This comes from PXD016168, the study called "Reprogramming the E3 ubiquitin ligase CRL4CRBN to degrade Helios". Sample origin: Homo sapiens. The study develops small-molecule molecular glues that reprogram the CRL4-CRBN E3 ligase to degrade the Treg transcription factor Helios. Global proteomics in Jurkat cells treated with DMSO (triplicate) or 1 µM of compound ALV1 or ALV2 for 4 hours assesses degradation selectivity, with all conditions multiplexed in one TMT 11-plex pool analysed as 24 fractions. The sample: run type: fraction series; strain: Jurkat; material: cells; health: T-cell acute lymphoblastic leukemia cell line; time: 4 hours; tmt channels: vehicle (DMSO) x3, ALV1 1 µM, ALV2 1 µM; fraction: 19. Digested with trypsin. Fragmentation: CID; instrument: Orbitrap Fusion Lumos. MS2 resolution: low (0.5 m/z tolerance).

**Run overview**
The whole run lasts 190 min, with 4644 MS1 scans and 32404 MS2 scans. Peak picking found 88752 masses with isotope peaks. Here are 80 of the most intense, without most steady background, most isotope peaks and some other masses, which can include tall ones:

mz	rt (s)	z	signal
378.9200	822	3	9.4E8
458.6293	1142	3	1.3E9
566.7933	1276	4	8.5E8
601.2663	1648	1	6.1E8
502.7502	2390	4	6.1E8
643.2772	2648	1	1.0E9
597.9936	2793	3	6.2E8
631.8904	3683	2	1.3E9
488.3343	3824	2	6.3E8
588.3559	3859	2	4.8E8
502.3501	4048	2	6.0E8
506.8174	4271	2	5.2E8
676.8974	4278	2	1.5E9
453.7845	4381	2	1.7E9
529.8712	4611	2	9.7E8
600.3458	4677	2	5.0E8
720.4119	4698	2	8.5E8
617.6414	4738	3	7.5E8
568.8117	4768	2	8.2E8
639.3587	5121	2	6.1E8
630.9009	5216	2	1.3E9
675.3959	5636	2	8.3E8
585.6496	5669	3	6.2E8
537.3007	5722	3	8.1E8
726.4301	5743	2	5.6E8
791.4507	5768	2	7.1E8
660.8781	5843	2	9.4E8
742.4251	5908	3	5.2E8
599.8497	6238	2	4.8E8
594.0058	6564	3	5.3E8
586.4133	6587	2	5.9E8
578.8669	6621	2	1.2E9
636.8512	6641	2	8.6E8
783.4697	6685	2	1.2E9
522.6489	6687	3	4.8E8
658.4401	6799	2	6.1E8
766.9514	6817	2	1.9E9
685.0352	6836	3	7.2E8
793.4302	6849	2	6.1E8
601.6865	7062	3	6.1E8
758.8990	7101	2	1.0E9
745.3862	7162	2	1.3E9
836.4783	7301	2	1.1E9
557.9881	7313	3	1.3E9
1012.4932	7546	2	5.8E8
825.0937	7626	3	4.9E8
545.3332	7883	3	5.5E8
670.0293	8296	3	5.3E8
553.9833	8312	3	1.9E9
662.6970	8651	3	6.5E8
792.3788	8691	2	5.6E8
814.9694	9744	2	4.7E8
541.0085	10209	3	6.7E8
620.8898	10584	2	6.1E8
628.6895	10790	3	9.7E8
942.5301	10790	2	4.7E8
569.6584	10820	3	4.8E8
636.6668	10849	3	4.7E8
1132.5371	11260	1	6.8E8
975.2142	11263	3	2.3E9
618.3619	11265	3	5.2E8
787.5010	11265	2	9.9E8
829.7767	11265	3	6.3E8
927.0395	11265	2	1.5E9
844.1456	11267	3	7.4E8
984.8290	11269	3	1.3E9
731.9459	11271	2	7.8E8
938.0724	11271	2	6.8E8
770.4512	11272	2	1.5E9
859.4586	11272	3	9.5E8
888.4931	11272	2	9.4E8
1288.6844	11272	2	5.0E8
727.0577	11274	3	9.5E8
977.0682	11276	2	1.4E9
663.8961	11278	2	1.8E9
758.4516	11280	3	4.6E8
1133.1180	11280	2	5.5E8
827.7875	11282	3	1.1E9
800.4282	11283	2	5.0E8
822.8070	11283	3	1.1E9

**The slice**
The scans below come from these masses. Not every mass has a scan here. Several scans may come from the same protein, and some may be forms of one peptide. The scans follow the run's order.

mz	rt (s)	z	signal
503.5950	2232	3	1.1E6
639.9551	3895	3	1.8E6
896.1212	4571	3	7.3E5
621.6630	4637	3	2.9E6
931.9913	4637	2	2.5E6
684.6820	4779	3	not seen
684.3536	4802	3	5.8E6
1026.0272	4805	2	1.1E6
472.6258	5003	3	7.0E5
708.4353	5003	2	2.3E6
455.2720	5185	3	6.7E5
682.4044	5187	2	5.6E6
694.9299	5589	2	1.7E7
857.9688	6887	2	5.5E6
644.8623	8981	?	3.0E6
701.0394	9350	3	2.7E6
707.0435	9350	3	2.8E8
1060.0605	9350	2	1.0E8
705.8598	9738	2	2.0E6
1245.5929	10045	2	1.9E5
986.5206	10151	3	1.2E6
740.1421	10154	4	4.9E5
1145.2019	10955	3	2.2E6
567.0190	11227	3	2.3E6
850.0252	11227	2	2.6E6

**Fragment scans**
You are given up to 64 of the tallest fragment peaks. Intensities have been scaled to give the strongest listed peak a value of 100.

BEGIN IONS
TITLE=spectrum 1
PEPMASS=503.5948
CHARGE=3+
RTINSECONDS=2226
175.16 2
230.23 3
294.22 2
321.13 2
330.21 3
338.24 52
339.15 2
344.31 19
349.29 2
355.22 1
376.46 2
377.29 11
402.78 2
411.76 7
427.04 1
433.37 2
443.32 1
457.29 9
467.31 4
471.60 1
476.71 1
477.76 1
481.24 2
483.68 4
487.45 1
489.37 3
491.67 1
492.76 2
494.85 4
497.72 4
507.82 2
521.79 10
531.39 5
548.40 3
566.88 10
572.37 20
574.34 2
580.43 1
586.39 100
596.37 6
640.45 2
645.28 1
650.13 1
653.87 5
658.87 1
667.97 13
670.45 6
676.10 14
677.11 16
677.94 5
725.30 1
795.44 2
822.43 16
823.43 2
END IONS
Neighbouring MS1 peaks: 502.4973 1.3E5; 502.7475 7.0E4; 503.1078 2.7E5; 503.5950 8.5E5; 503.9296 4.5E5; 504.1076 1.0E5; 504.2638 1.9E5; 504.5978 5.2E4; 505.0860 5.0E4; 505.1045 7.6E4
Ion assignments:
  175.16 y1
  338.24 y2
  467.31 y3
  596.37 y4
  822.43 y6
  411.76 y6(2+)
  566.88 y9(2+)
  377.29 b1
  531.39 b3
  344.31 b4(2+)
  457.29 b6(2+)
  521.79 b7(2+)
  586.39 b8(2+)
  667.97 b9(2+)
  670.45 b4-17
  823.43 y6 isotope
Match: [TMT6plex]-FPGRPEEEYR [99%]
Protein: ATP-binding cassette sub-family F member 3 (ABCF3, Q9NUQ8)

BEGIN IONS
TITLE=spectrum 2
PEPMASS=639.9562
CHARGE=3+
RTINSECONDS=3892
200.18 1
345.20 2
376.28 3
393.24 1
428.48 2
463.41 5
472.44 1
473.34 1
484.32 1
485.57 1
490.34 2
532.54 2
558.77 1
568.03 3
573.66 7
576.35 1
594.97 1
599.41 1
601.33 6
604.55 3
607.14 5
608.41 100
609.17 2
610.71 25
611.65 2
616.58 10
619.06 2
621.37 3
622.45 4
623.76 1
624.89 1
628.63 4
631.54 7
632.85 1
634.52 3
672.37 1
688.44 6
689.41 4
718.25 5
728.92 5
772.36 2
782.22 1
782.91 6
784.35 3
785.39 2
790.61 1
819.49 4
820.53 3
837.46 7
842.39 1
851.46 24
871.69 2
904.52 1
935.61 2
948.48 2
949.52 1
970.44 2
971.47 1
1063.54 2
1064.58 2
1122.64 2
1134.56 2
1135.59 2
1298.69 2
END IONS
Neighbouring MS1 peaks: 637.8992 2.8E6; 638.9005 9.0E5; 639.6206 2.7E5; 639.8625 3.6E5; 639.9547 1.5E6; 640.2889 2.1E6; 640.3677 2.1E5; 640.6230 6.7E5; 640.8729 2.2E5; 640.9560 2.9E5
Ion assignments:
  621.37 y5
  784.35 y6
  428.48 y7(2+)
  688.44 b4
  819.49 b5
  1063.54 b7
  610.71 b13(3+)
  837.46 y7-18
  785.39 y6 isotope
Match: [TMT6plex]-LESEMEDAYHEHQA [90%]
Protein: Splicing factor, proline- and glutamine-rich (SFPQ, P23246)

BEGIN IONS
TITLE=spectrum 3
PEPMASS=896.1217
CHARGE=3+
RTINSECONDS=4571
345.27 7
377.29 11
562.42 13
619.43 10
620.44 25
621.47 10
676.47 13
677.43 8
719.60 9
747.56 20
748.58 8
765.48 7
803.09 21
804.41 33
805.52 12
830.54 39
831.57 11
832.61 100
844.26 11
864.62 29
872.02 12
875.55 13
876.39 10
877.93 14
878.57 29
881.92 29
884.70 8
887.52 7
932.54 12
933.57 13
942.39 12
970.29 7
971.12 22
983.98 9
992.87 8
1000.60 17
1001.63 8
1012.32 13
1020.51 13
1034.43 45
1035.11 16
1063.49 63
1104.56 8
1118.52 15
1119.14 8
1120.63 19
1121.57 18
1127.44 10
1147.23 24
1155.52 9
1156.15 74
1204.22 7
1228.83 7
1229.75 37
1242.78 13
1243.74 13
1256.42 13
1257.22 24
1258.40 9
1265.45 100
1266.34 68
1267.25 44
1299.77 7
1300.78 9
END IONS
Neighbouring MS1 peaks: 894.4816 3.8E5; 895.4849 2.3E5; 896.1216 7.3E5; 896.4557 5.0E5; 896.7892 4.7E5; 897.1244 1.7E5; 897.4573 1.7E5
Ion assignments:
  620.44 y6
  875.55 y9
  932.54 y10
  1063.49 y11
  1120.63 y12
  844.26 y18(2+)
  942.39 y20(2+)
  1127.44 y25(2+)
  1155.52 y26(2+)
  562.42 b3
  619.43 b4
  676.47 b5
  747.56 b6
  804.41 b7
  1000.60 b9
  1242.78 b12
  1299.77 b13
  877.93 b17(2+)
  983.98 b20(2+)
  377.29 b1 or y3-18
  1034.43 b21(2+) or y23(2+)
  621.47 y6 isotope
  748.58 b6 isotope
  805.52 b7 isotope
  1001.63 b9 isotope
Match: [TMT6plex]-FGQGGAGPVGGQGPR[Methyl]GMGPGTPAGYGR [85%]
Protein: Splicing factor, proline- and glutamine-rich (SFPQ, P23246)

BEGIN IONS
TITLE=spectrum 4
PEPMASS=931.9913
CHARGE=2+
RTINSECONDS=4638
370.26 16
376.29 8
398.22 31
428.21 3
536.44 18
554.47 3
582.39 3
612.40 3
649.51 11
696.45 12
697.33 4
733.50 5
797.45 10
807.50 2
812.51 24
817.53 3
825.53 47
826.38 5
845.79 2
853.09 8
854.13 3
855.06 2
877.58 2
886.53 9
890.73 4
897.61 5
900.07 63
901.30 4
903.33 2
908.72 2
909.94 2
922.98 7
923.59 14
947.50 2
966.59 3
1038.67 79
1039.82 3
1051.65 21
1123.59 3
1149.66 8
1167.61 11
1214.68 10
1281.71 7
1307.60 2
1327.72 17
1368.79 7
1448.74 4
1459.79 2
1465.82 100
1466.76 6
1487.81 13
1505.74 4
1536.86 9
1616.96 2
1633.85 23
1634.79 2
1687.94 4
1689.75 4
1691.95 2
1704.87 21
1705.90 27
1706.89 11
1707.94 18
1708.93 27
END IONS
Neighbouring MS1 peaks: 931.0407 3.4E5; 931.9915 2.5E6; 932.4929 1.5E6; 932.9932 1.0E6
Ion assignments:
  376.29 y1
  536.44 y2
  649.51 y3
  812.51 y4
  1038.67 y6
  1167.61 y7
  1281.71 y8
  1368.79 y9
  1465.82 y10
  733.50 y10(2+)
  1536.86 y11
  398.22 b2
  582.39 b4
  696.45 b5
  825.53 b6
  1051.65 b8
  1214.68 b9
  1327.72 b10
  1487.81 b11
  1149.66 y7-18
  1448.74 y10-17
  807.50 b6-18
  370.26 a2
  554.47 a4
  797.45 a6
  1459.79 a11
  697.33 b5 isotope
  826.38 b6 isotope
  1039.82 y6 isotope
  1466.76 y10 isotope
Match: [TMT6plex]-PAPSNEPEYLC[Carbamidomethyl]K[TMT6plex] [99%]
Protein: Chromodomain-helicase-DNA-binding protein 2 (CHD2, O14647)

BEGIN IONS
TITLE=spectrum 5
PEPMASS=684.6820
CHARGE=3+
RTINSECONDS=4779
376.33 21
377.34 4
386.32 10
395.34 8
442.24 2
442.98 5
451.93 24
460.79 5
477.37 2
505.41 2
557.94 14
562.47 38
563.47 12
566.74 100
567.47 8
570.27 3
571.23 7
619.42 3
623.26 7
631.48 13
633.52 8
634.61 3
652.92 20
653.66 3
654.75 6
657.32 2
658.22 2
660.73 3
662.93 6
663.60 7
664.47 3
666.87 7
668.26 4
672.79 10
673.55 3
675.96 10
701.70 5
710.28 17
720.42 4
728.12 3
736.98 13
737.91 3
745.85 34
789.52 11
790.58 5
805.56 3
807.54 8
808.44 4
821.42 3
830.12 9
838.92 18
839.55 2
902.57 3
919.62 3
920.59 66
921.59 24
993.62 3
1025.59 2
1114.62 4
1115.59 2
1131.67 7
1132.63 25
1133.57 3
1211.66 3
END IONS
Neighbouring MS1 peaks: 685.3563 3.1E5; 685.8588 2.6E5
Ion assignments: no assignments
Match: no peptide assigned

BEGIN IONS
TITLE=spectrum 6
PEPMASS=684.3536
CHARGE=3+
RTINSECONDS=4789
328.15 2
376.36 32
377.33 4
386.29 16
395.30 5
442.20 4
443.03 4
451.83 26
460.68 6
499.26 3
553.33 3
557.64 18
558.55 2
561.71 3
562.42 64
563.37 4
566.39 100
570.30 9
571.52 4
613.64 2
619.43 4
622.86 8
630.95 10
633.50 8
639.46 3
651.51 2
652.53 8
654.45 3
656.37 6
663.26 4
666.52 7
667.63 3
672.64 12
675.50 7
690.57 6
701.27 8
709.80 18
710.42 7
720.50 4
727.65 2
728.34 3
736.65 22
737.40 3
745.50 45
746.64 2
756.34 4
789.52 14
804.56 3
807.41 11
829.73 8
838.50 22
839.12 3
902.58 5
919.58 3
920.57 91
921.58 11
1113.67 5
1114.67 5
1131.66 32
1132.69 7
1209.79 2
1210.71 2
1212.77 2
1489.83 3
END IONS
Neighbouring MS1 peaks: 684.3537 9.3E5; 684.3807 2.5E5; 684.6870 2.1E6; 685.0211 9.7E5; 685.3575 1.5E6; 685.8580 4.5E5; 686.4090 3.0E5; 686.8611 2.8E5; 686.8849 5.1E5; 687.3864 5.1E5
Ion assignments:
  376.36 y1
  562.42 y2
  633.50 y3
  690.57 y4
  804.56 y5
  919.58 y6
  1131.66 y8
  566.39 y8(2+)
  622.86 y9(2+)
  666.52 y10(2+)
  619.43 b4
  720.50 b5
  807.41 b6
  920.57 b7
  709.80 b12(2+)
  1489.83 b13
  745.50 b13(2+)
  838.50 b14(2+)
  1113.67 y8-18
  386.29 b2-18
  789.52 b6-18
  451.83 b7-18(2+)
  672.64 b11-18(2+)
  736.65 b13-18(2+)
  829.73 b14-18(2+)
  377.33 y1 isotope
  563.37 y2 isotope
  921.58 b7 isotope
Match: [TMT6plex]-SSTNTSLPDDNGAWK[TMT6plex] [99%]
Protein: NK-tumor recognition protein (NKTR, P30414)

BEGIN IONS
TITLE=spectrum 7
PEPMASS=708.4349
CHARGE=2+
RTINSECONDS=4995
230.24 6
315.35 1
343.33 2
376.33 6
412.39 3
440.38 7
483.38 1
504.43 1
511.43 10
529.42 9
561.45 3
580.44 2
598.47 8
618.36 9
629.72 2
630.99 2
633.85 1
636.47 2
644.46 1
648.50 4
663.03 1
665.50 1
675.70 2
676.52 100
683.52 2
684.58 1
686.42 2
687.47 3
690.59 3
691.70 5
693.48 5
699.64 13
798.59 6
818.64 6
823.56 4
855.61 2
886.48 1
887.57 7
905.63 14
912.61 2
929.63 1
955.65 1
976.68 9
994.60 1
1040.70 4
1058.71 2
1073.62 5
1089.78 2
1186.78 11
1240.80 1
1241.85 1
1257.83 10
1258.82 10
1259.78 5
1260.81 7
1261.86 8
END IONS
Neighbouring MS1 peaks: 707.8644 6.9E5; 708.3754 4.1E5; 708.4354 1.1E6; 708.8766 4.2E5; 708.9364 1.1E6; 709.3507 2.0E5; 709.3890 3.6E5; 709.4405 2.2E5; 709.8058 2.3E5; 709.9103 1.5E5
Ion assignments:
  376.33 y1
  504.43 y2
  561.45 y3
  618.36 y4
  818.64 y6
  905.63 y7
  976.68 y8
  440.38 b2
  511.43 b3
  598.47 b4
  798.59 b6
  855.61 b7
  912.61 b8
  1040.70 b9
  687.47 y5-18
  887.57 y7-18
  580.44 b4-18
  693.48 b5-18
  412.39 a2
  483.38 a3
  683.52 a5
  699.64 parent-18(2+)
Match: [TMT6plex]-PLASLSGGQK[TMT6plex] [99%]
Protein: ATP-binding cassette sub-family F member 3 (ABCF3, Q9NUQ8)

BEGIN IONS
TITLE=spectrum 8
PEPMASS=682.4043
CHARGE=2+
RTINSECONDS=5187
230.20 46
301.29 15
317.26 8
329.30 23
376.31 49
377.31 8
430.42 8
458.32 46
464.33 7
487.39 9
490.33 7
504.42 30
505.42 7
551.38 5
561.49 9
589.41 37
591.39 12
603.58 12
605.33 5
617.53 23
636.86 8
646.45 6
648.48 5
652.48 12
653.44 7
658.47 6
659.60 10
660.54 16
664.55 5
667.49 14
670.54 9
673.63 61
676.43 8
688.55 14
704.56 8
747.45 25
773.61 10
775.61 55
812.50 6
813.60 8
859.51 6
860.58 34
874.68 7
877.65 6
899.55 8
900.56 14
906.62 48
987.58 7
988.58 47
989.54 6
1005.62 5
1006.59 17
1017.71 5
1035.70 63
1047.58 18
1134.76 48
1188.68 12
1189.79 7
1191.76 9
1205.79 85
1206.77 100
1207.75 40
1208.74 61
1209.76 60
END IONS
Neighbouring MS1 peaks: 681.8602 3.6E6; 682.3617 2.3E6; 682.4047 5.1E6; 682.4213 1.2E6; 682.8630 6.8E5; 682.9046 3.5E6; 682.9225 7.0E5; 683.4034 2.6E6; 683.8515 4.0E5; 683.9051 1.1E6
Ion assignments:
  376.31 y1
  504.42 y2
  617.53 y3
  688.55 y4
  775.61 y5
  906.62 y6
  1035.70 y7
  329.30 b1
  458.32 b2
  589.41 b3
  676.43 b4
  747.45 b5
  860.58 b6
  988.58 b7
  487.39 y2-17
  670.54 y4-18
  1017.71 y7-18
  658.47 b4-18
  301.29 a1
  430.42 a2
  561.49 a3
  648.48 a4
  673.63 parent-18(2+)
  377.31 y1 isotope
  505.42 y2 isotope
  989.54 b7 isotope
Match: [TMT6plex]-VEMSALQK[TMT6plex] [99%]
Protein: Chromodomain-helicase-DNA-binding protein 2 (CHD2, O14647)

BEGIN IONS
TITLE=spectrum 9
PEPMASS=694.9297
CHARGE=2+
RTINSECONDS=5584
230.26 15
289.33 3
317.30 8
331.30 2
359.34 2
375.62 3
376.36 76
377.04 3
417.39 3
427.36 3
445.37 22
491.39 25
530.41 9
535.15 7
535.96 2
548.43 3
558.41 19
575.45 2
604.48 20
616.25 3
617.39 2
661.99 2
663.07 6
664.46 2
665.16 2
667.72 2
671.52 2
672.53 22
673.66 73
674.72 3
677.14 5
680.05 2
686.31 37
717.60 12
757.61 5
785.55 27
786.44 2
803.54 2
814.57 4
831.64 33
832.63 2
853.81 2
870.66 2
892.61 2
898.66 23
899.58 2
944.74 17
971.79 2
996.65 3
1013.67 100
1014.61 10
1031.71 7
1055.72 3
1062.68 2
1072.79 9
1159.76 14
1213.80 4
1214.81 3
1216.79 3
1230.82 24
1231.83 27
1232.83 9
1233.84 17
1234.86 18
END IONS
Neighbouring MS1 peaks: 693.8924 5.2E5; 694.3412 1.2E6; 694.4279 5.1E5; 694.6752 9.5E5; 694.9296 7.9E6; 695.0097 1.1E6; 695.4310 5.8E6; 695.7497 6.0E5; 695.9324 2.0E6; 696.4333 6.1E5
Ion assignments:
  376.36 y1
  491.39 y2
  604.48 y3
  717.60 y4
  831.64 y5
  944.74 y6
  1072.79 y7
  317.30 b1
  445.37 b2
  558.41 b3
  672.53 b4
  785.55 b5
  898.66 b6
  1013.67 b7
  814.57 y5-17
  1055.72 y7-17
  427.36 b2-18
  996.65 b7-17
  289.33 a1
  417.39 a2
  530.41 a3
  757.61 a5
  686.31 parent-18(2+)
  786.44 b5 isotope
  832.63 y5 isotope
  899.58 b6 isotope
  1014.61 b7 isotope
Match: [TMT6plex]-SQINLIDK[TMT6plex] [99%]
Protein: NK-tumor recognition protein (NKTR, P30414)

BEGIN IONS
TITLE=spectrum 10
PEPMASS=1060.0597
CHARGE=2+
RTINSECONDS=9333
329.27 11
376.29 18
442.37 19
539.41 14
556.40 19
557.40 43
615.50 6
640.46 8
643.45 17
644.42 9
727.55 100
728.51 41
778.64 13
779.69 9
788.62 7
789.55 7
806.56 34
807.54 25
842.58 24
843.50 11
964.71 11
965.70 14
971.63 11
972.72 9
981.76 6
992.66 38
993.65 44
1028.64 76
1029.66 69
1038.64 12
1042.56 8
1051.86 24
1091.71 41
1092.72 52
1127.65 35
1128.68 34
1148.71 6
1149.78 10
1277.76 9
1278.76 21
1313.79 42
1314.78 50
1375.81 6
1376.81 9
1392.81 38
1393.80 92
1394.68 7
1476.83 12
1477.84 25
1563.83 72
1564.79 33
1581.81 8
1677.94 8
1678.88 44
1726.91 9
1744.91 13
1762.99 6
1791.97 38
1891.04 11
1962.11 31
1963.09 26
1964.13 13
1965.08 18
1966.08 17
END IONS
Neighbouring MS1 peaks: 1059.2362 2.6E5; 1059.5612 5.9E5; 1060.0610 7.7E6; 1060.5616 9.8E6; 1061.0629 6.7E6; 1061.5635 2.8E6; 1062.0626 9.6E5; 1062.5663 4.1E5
Ion assignments:
  376.29 y1
  640.46 y3
  727.55 y4
  842.58 y5
  971.63 y6
  1028.64 y7
  1127.65 y8
  1313.79 y9
  1476.83 y10
  1563.83 y11
  1677.94 y12
  329.27 b1
  442.37 b2
  556.40 b3
  643.45 b4
  806.56 b5
  992.66 b6
  1091.71 b7
  1148.71 b8
  1277.76 b9
  1392.81 b10
  788.62 b5-18
  1375.81 b10-17
  1726.91 b13-17
  615.50 a4
  778.64 a5
  964.71 a6
  539.41 y2 or b3-17
  644.42 b4 isotope
  728.51 y4 isotope
  843.50 y5 isotope
  1564.79 y11 isotope
Match: [TMT6plex]-VLNSYWVGEDSTYK[TMT6plex] [99%]
Protein: Large ribosomal subunit protein eL15 (RPL15, P61313)

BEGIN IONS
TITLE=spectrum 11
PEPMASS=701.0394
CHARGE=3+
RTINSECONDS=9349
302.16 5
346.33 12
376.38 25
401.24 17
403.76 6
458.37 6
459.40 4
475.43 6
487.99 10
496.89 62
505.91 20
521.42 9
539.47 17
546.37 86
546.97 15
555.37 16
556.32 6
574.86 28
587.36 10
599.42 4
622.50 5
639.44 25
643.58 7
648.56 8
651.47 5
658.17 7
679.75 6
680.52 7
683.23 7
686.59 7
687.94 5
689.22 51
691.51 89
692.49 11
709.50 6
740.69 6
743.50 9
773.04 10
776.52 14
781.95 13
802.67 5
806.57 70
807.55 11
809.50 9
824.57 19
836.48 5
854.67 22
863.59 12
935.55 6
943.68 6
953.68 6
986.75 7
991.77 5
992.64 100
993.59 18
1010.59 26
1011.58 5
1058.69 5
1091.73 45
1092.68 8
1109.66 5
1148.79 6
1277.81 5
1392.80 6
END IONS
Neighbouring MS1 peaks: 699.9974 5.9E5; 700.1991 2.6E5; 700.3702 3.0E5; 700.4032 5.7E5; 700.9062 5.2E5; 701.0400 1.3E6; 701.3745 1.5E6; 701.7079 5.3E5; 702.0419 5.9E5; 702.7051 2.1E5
Against scan 10, the neutral mass is about 18.01 Da lighter. Shared peaks include scan 10's b4, b5, b6, b7, b8, b9, b10 and y1. Shifted by that mass: that scan's y3 to 622.50, y4 to 709.50, y5 to 824.57, y6 to 953.68, y7 to 1010.59.
Ion assignments:
  376.38 y1
  539.47 y2
  622.50 y3
  709.50 y4
  824.57 y5
  953.68 y6
  1010.59 y7
  505.91 y7(2+)
  1109.66 y8
  555.37 y8(2+)
  648.56 y9(2+)
  643.58 b4
  806.57 b5
  992.64 b6
  1091.73 b7
  546.37 b7(2+)
  1148.79 b8
  574.86 b8(2+)
  1277.81 b9
  1392.80 b10
  740.69 b11(2+)
  781.95 b12(2+)
  863.59 b13(2+)
  521.42 y2-18
  691.51 y4-18
  935.55 y6-18
  687.94 b10-18(2+)
  773.04 b12-18(2+)
  854.67 b13-18(2+)
  496.89 b6(2+) or y7-18(2+)
  639.44 b9(2+) or y9-18(2+)
  993.59 b6 isotope
  1011.58 y7 isotope
Match: [TMT6plex]-VLNSYWVGEDST[Dehydrated]YK[TMT6plex] [70%] or [TMT6plex]-VLNSYWVGEDS[Dehydrated]TYK[TMT6plex] [15%]
The peaks do not settle the modification site.
Protein: Large ribosomal subunit protein eL15 (RPL15, P61313)

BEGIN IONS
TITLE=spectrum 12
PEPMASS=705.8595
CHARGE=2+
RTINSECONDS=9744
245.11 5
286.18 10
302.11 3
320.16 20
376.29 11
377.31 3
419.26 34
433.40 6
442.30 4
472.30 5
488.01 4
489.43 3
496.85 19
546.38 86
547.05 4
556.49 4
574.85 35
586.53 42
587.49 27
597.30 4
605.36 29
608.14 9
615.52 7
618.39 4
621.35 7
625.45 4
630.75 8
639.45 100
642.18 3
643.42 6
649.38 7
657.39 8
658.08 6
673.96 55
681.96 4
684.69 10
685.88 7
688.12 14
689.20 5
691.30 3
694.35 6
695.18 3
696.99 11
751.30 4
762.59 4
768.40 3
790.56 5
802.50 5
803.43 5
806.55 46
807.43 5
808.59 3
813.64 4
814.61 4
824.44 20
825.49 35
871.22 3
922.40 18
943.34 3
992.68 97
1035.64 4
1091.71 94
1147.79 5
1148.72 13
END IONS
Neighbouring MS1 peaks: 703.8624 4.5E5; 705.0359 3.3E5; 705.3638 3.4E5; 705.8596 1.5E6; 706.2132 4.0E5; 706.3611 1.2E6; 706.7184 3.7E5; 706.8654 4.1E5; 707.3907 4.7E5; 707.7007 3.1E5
Relative to scan 10, the neutral mass is about 708.40 Da lighter. Recurring here: that scan's b2, b3, b4, b5, b6, b7 and b8. Shifted by that mass: scan 10's y7 to 320.16 (y3 here), y8 to 419.26 (y4 here), y9 to 605.36 (y5 here), y10 to 768.40 (y6 here).
Ion assignments:
  320.16 y3
  419.26 y4
  605.36 y5
  768.40 y6
  442.30 b2
  556.49 b3
  643.42 b4
  806.55 b5
  992.68 b6
  1091.71 b7
  1148.72 b8
  245.11 y2-18
  302.11 y3-18
  625.45 b4-18
  615.52 a4
  696.99 parent-18(2+)
  807.43 b5 isotope
Match: [TMT6plex]-VLNSYWVGED [99%]
Protein: Large ribosomal subunit protein eL15 (RPL15, P61313)

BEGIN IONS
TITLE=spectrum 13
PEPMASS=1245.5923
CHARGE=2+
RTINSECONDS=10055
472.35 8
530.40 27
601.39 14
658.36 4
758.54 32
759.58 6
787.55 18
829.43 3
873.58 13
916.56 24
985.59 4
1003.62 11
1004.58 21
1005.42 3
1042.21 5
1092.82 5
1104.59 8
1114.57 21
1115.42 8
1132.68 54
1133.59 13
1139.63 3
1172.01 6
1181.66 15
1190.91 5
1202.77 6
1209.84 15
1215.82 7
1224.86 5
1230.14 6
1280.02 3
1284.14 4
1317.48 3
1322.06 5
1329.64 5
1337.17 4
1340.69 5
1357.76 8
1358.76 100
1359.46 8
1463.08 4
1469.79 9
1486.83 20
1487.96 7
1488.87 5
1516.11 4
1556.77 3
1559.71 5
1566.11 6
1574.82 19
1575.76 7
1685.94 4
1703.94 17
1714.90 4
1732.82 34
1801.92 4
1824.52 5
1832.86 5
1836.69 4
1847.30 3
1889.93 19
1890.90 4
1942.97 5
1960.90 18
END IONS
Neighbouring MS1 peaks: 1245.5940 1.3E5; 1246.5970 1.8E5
Ion assignments:
  530.40 y4
  758.54 y6
  873.58 y7
  1004.58 y8
  1133.59 y9
  1358.76 y11
  1574.82 y13
  1703.94 y14
  1832.86 y15
  1889.93 y16
  472.35 b2
  601.39 b3
  658.36 b4
  787.55 b5
  916.56 b6
  1003.62 b7
  1132.68 b8
  1357.76 b10
  1486.83 b11
  1732.82 b13
  1960.90 b15
  1556.77 y13-18
  1685.94 y14-18
  985.59 b7-18
  1114.57 b8-18
  1714.90 b13-18
  1942.97 b15-18
  1104.59 a8
  1329.64 a10
  1469.79 y12-18 or b11-17
  1005.42 y8 isotope
  1115.42 b8-18 isotope
  1487.96 b11 isotope
  1575.76 y13 isotope
  1890.90 y16 isotope
Match: [TMT6plex]-ELEGEESEPQEMDIDEILR [99%]
Protein: Chromodomain-helicase-DNA-binding protein 2 (CHD2, O14647)

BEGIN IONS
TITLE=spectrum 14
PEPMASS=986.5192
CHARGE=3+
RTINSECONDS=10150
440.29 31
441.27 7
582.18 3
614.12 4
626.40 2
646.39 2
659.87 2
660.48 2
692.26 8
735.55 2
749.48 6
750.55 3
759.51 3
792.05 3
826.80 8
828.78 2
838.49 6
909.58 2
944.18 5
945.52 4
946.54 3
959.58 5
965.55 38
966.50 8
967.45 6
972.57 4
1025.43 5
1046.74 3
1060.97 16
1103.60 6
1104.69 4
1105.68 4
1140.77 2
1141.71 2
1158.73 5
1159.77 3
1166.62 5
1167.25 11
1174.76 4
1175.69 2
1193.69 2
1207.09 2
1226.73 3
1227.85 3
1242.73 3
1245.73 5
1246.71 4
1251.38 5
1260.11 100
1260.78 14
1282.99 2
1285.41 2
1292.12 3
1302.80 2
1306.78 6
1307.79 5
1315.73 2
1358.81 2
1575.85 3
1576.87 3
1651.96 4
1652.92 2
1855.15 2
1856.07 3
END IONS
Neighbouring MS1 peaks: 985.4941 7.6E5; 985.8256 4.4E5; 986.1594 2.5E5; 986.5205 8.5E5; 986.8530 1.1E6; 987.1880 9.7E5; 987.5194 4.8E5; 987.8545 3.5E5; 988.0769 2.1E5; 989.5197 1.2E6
Ion assignments:
  440.29 y4
  626.40 y6
  838.49 y8
  909.58 y9
  1103.60 y11
  1174.76 y12
  1358.81 y14
  646.39 b4
  759.51 b5
  972.57 b7
  1158.73 b9
  1302.80 b11
  1855.15 b17
  1060.97 b20(2+)
  1166.62 b22(2+)
  1260.11 b24(2+)
  1140.77 b9-18
  441.27 y4 isotope
  1104.69 y11 isotope
  1159.77 b9 isotope
  1175.69 y12 isotope
Match: [TMT6plex]-VGEMINVSVSGPSLLAAHGAPDADPAPR [99%]
Protein: Insulin-induced gene 1 protein (INSIG1, O15503)

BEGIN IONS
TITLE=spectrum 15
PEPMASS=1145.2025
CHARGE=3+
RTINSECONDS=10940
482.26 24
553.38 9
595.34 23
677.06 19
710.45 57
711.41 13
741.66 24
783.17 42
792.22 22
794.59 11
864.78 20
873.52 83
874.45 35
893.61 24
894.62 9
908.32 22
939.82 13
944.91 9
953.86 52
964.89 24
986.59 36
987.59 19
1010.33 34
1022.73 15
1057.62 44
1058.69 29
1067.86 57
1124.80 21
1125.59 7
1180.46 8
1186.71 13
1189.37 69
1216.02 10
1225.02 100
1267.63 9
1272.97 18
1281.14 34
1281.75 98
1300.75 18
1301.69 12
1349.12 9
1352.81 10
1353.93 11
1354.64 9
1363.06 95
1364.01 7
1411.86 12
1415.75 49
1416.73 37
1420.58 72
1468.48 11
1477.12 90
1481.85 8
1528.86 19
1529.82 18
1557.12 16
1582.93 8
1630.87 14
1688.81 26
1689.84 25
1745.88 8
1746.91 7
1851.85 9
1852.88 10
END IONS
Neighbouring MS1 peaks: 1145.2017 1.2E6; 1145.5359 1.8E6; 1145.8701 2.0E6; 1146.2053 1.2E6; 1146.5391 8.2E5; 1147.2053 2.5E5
Ion assignments:
  482.26 y3
  595.34 y4
  710.45 y5
  873.52 y6
  986.59 y7
  1057.62 y8
  1186.71 y9
  1300.75 y10
  1415.75 y11
  1528.86 y12
  1688.81 y13
  1851.85 y14
  553.38 b3
  794.59 b5
  893.61 b6
  1022.73 b7
  1352.81 b10
  677.06 b10(2+)
  1481.85 b11
  741.66 b11(2+)
  1582.93 b12
  792.22 b12(2+)
  1745.88 b13
  953.86 b14(2+)
  1010.33 b15(2+)
  1067.86 b16(2+)
  1124.80 b17(2+)
  1189.37 b18(2+)
  1225.02 b19(2+)
  1281.14 b20(2+)
  1363.06 b21(2+)
  1420.58 b22(2+)
  1477.12 b23(2+)
  1557.12 b24(2+)
  1353.93 b21-18(2+)
  711.41 y5 isotope
  874.45 y6 isotope
  894.62 b6 isotope
  987.59 y7 isotope
  1058.69 y8 isotope
  1301.69 y10 isotope
  1416.73 y11 isotope
  1529.82 y12 isotope
  1689.84 y13 isotope
  1746.91 b13 isotope
  1852.88 y14 isotope
Match: [TMT6plex]-SVHQLVENTDETYC[Carbamidomethyl]IDNEALYDIC[Carbamidomethyl]FR [99%]
Protein: Tubulin beta chain (TUBB, P07437) (or a close relative)

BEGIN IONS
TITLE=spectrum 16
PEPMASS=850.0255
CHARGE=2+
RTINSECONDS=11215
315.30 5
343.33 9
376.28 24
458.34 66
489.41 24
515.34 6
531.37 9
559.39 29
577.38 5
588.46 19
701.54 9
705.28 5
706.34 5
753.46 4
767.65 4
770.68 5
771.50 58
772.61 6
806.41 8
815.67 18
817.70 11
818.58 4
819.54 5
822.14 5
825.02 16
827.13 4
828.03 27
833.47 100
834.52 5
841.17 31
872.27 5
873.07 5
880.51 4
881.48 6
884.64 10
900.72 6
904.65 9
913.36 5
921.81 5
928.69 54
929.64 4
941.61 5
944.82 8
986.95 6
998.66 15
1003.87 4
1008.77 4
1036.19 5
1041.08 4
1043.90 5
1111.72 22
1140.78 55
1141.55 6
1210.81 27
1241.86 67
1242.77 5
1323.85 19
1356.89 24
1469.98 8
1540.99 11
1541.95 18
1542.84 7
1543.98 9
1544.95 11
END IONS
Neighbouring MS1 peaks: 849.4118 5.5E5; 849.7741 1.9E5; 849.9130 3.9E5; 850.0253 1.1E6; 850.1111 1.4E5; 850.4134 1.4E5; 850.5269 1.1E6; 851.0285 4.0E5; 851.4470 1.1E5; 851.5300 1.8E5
Ion assignments:
  376.28 y1
  489.41 y2
  588.46 y3
  701.54 y4
  815.67 y5
  928.69 y6
  1140.78 y8
  1241.86 y9
  1356.89 y10
  343.33 b1
  458.34 b2
  559.39 b3
  771.50 b5
  884.64 b6
  998.66 b7
  1111.72 b8
  1210.81 b9
  1323.85 b10
  753.46 b5-18
  315.30 a1
  531.37 a3
  841.17 parent-18(2+)
  772.61 b5 isotope
  929.64 y6 isotope
  1242.77 y9 isotope
Match: [TMT6plex]-LDTPDINIVLK[TMT6plex] [99%]
Protein: NK-tumor recognition protein (NKTR, P30414)

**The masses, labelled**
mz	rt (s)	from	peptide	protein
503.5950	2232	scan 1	[TMT6plex]-FPGRPEEEYR	ABCF3
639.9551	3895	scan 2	[TMT6plex]-LESEMEDAYHEHQA	SFPQ
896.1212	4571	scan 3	[TMT6plex]-FGQGGAGPVGGQGPR[Methyl]GMGPGTPAGYGR	SFPQ
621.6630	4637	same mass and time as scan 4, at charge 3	[TMT6plex]-PAPSNEPEYLC[Carbamidomethyl]K[TMT6plex]	CHD2
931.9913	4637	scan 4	[TMT6plex]-PAPSNEPEYLC[Carbamidomethyl]K[TMT6plex]	CHD2
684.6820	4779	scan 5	unassigned	-
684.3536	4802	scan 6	[TMT6plex]-SSTNTSLPDDNGAWK[TMT6plex]	NKTR
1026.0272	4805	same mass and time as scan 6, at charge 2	[TMT6plex]-SSTNTSLPDDNGAWK[TMT6plex]	NKTR
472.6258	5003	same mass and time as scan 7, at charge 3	[TMT6plex]-PLASLSGGQK[TMT6plex]	ABCF3
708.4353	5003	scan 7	[TMT6plex]-PLASLSGGQK[TMT6plex]	ABCF3
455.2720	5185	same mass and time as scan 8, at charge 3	[TMT6plex]-VEMSALQK[TMT6plex]	CHD2
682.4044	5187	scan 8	[TMT6plex]-VEMSALQK[TMT6plex]	CHD2
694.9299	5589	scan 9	[TMT6plex]-SQINLIDK[TMT6plex]	NKTR
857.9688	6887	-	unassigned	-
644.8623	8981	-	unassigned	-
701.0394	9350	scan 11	[TMT6plex]-VLNSYWVGEDST[Dehydrated]YK[TMT6plex] (site uncertain)	RPL15
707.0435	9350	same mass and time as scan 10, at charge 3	[TMT6plex]-VLNSYWVGEDSTYK[TMT6plex]	RPL15
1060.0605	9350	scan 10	[TMT6plex]-VLNSYWVGEDSTYK[TMT6plex]	RPL15
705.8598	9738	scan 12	[TMT6plex]-VLNSYWVGED	RPL15
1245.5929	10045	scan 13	[TMT6plex]-ELEGEESEPQEMDIDEILR	CHD2
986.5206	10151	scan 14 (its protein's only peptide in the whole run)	[TMT6plex]-VGEMINVSVSGPSLLAAHGAPDADPAPR	INSIG1 (rests on one peptide)
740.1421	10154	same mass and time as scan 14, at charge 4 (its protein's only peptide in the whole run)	[TMT6plex]-VGEMINVSVSGPSLLAAHGAPDADPAPR	INSIG1 (rests on one peptide)
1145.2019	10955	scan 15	[TMT6plex]-SVHQLVENTDETYC[Carbamidomethyl]IDNEALYDIC[Carbamidomethyl]FR	TUBB (or a close relative)
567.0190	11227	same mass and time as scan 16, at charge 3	[TMT6plex]-LDTPDINIVLK[TMT6plex]	NKTR
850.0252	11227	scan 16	[TMT6plex]-LDTPDINIVLK[TMT6plex]	NKTR

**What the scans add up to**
- Scans 1 and 7: 2 peptides of ATP-binding cassette sub-family F member 3 (ABCF3, Q9NUQ8). These scans cover residues 582-591 and 607-616 of its 709 residues.
- Scans 2 and 3: 2 peptides of Splicing factor, proline- and glutamine-rich (SFPQ, P23246). These scans cover residues 519-532 and 667-693 of its 707 residues.
- Scans 4, 8 and 13: 3 peptides of Chromodomain-helicase-DNA-binding protein 2 (CHD2, O14647). These scans cover residues 405-416, 719-726 and 982-1000 of its 1828 residues.
- Scans 6, 9 and 16: 3 peptides of NK-tumor recognition protein (NKTR, P30414). These scans cover residues 935-949, 1153-1163 and 1217-1224 of its 1462 residues.
- Scans 10, 11 and 12: 2 peptides of Large ribosomal subunit protein eL15 (RPL15, P61313). These scans cover residues 115-128 of its 204 residues.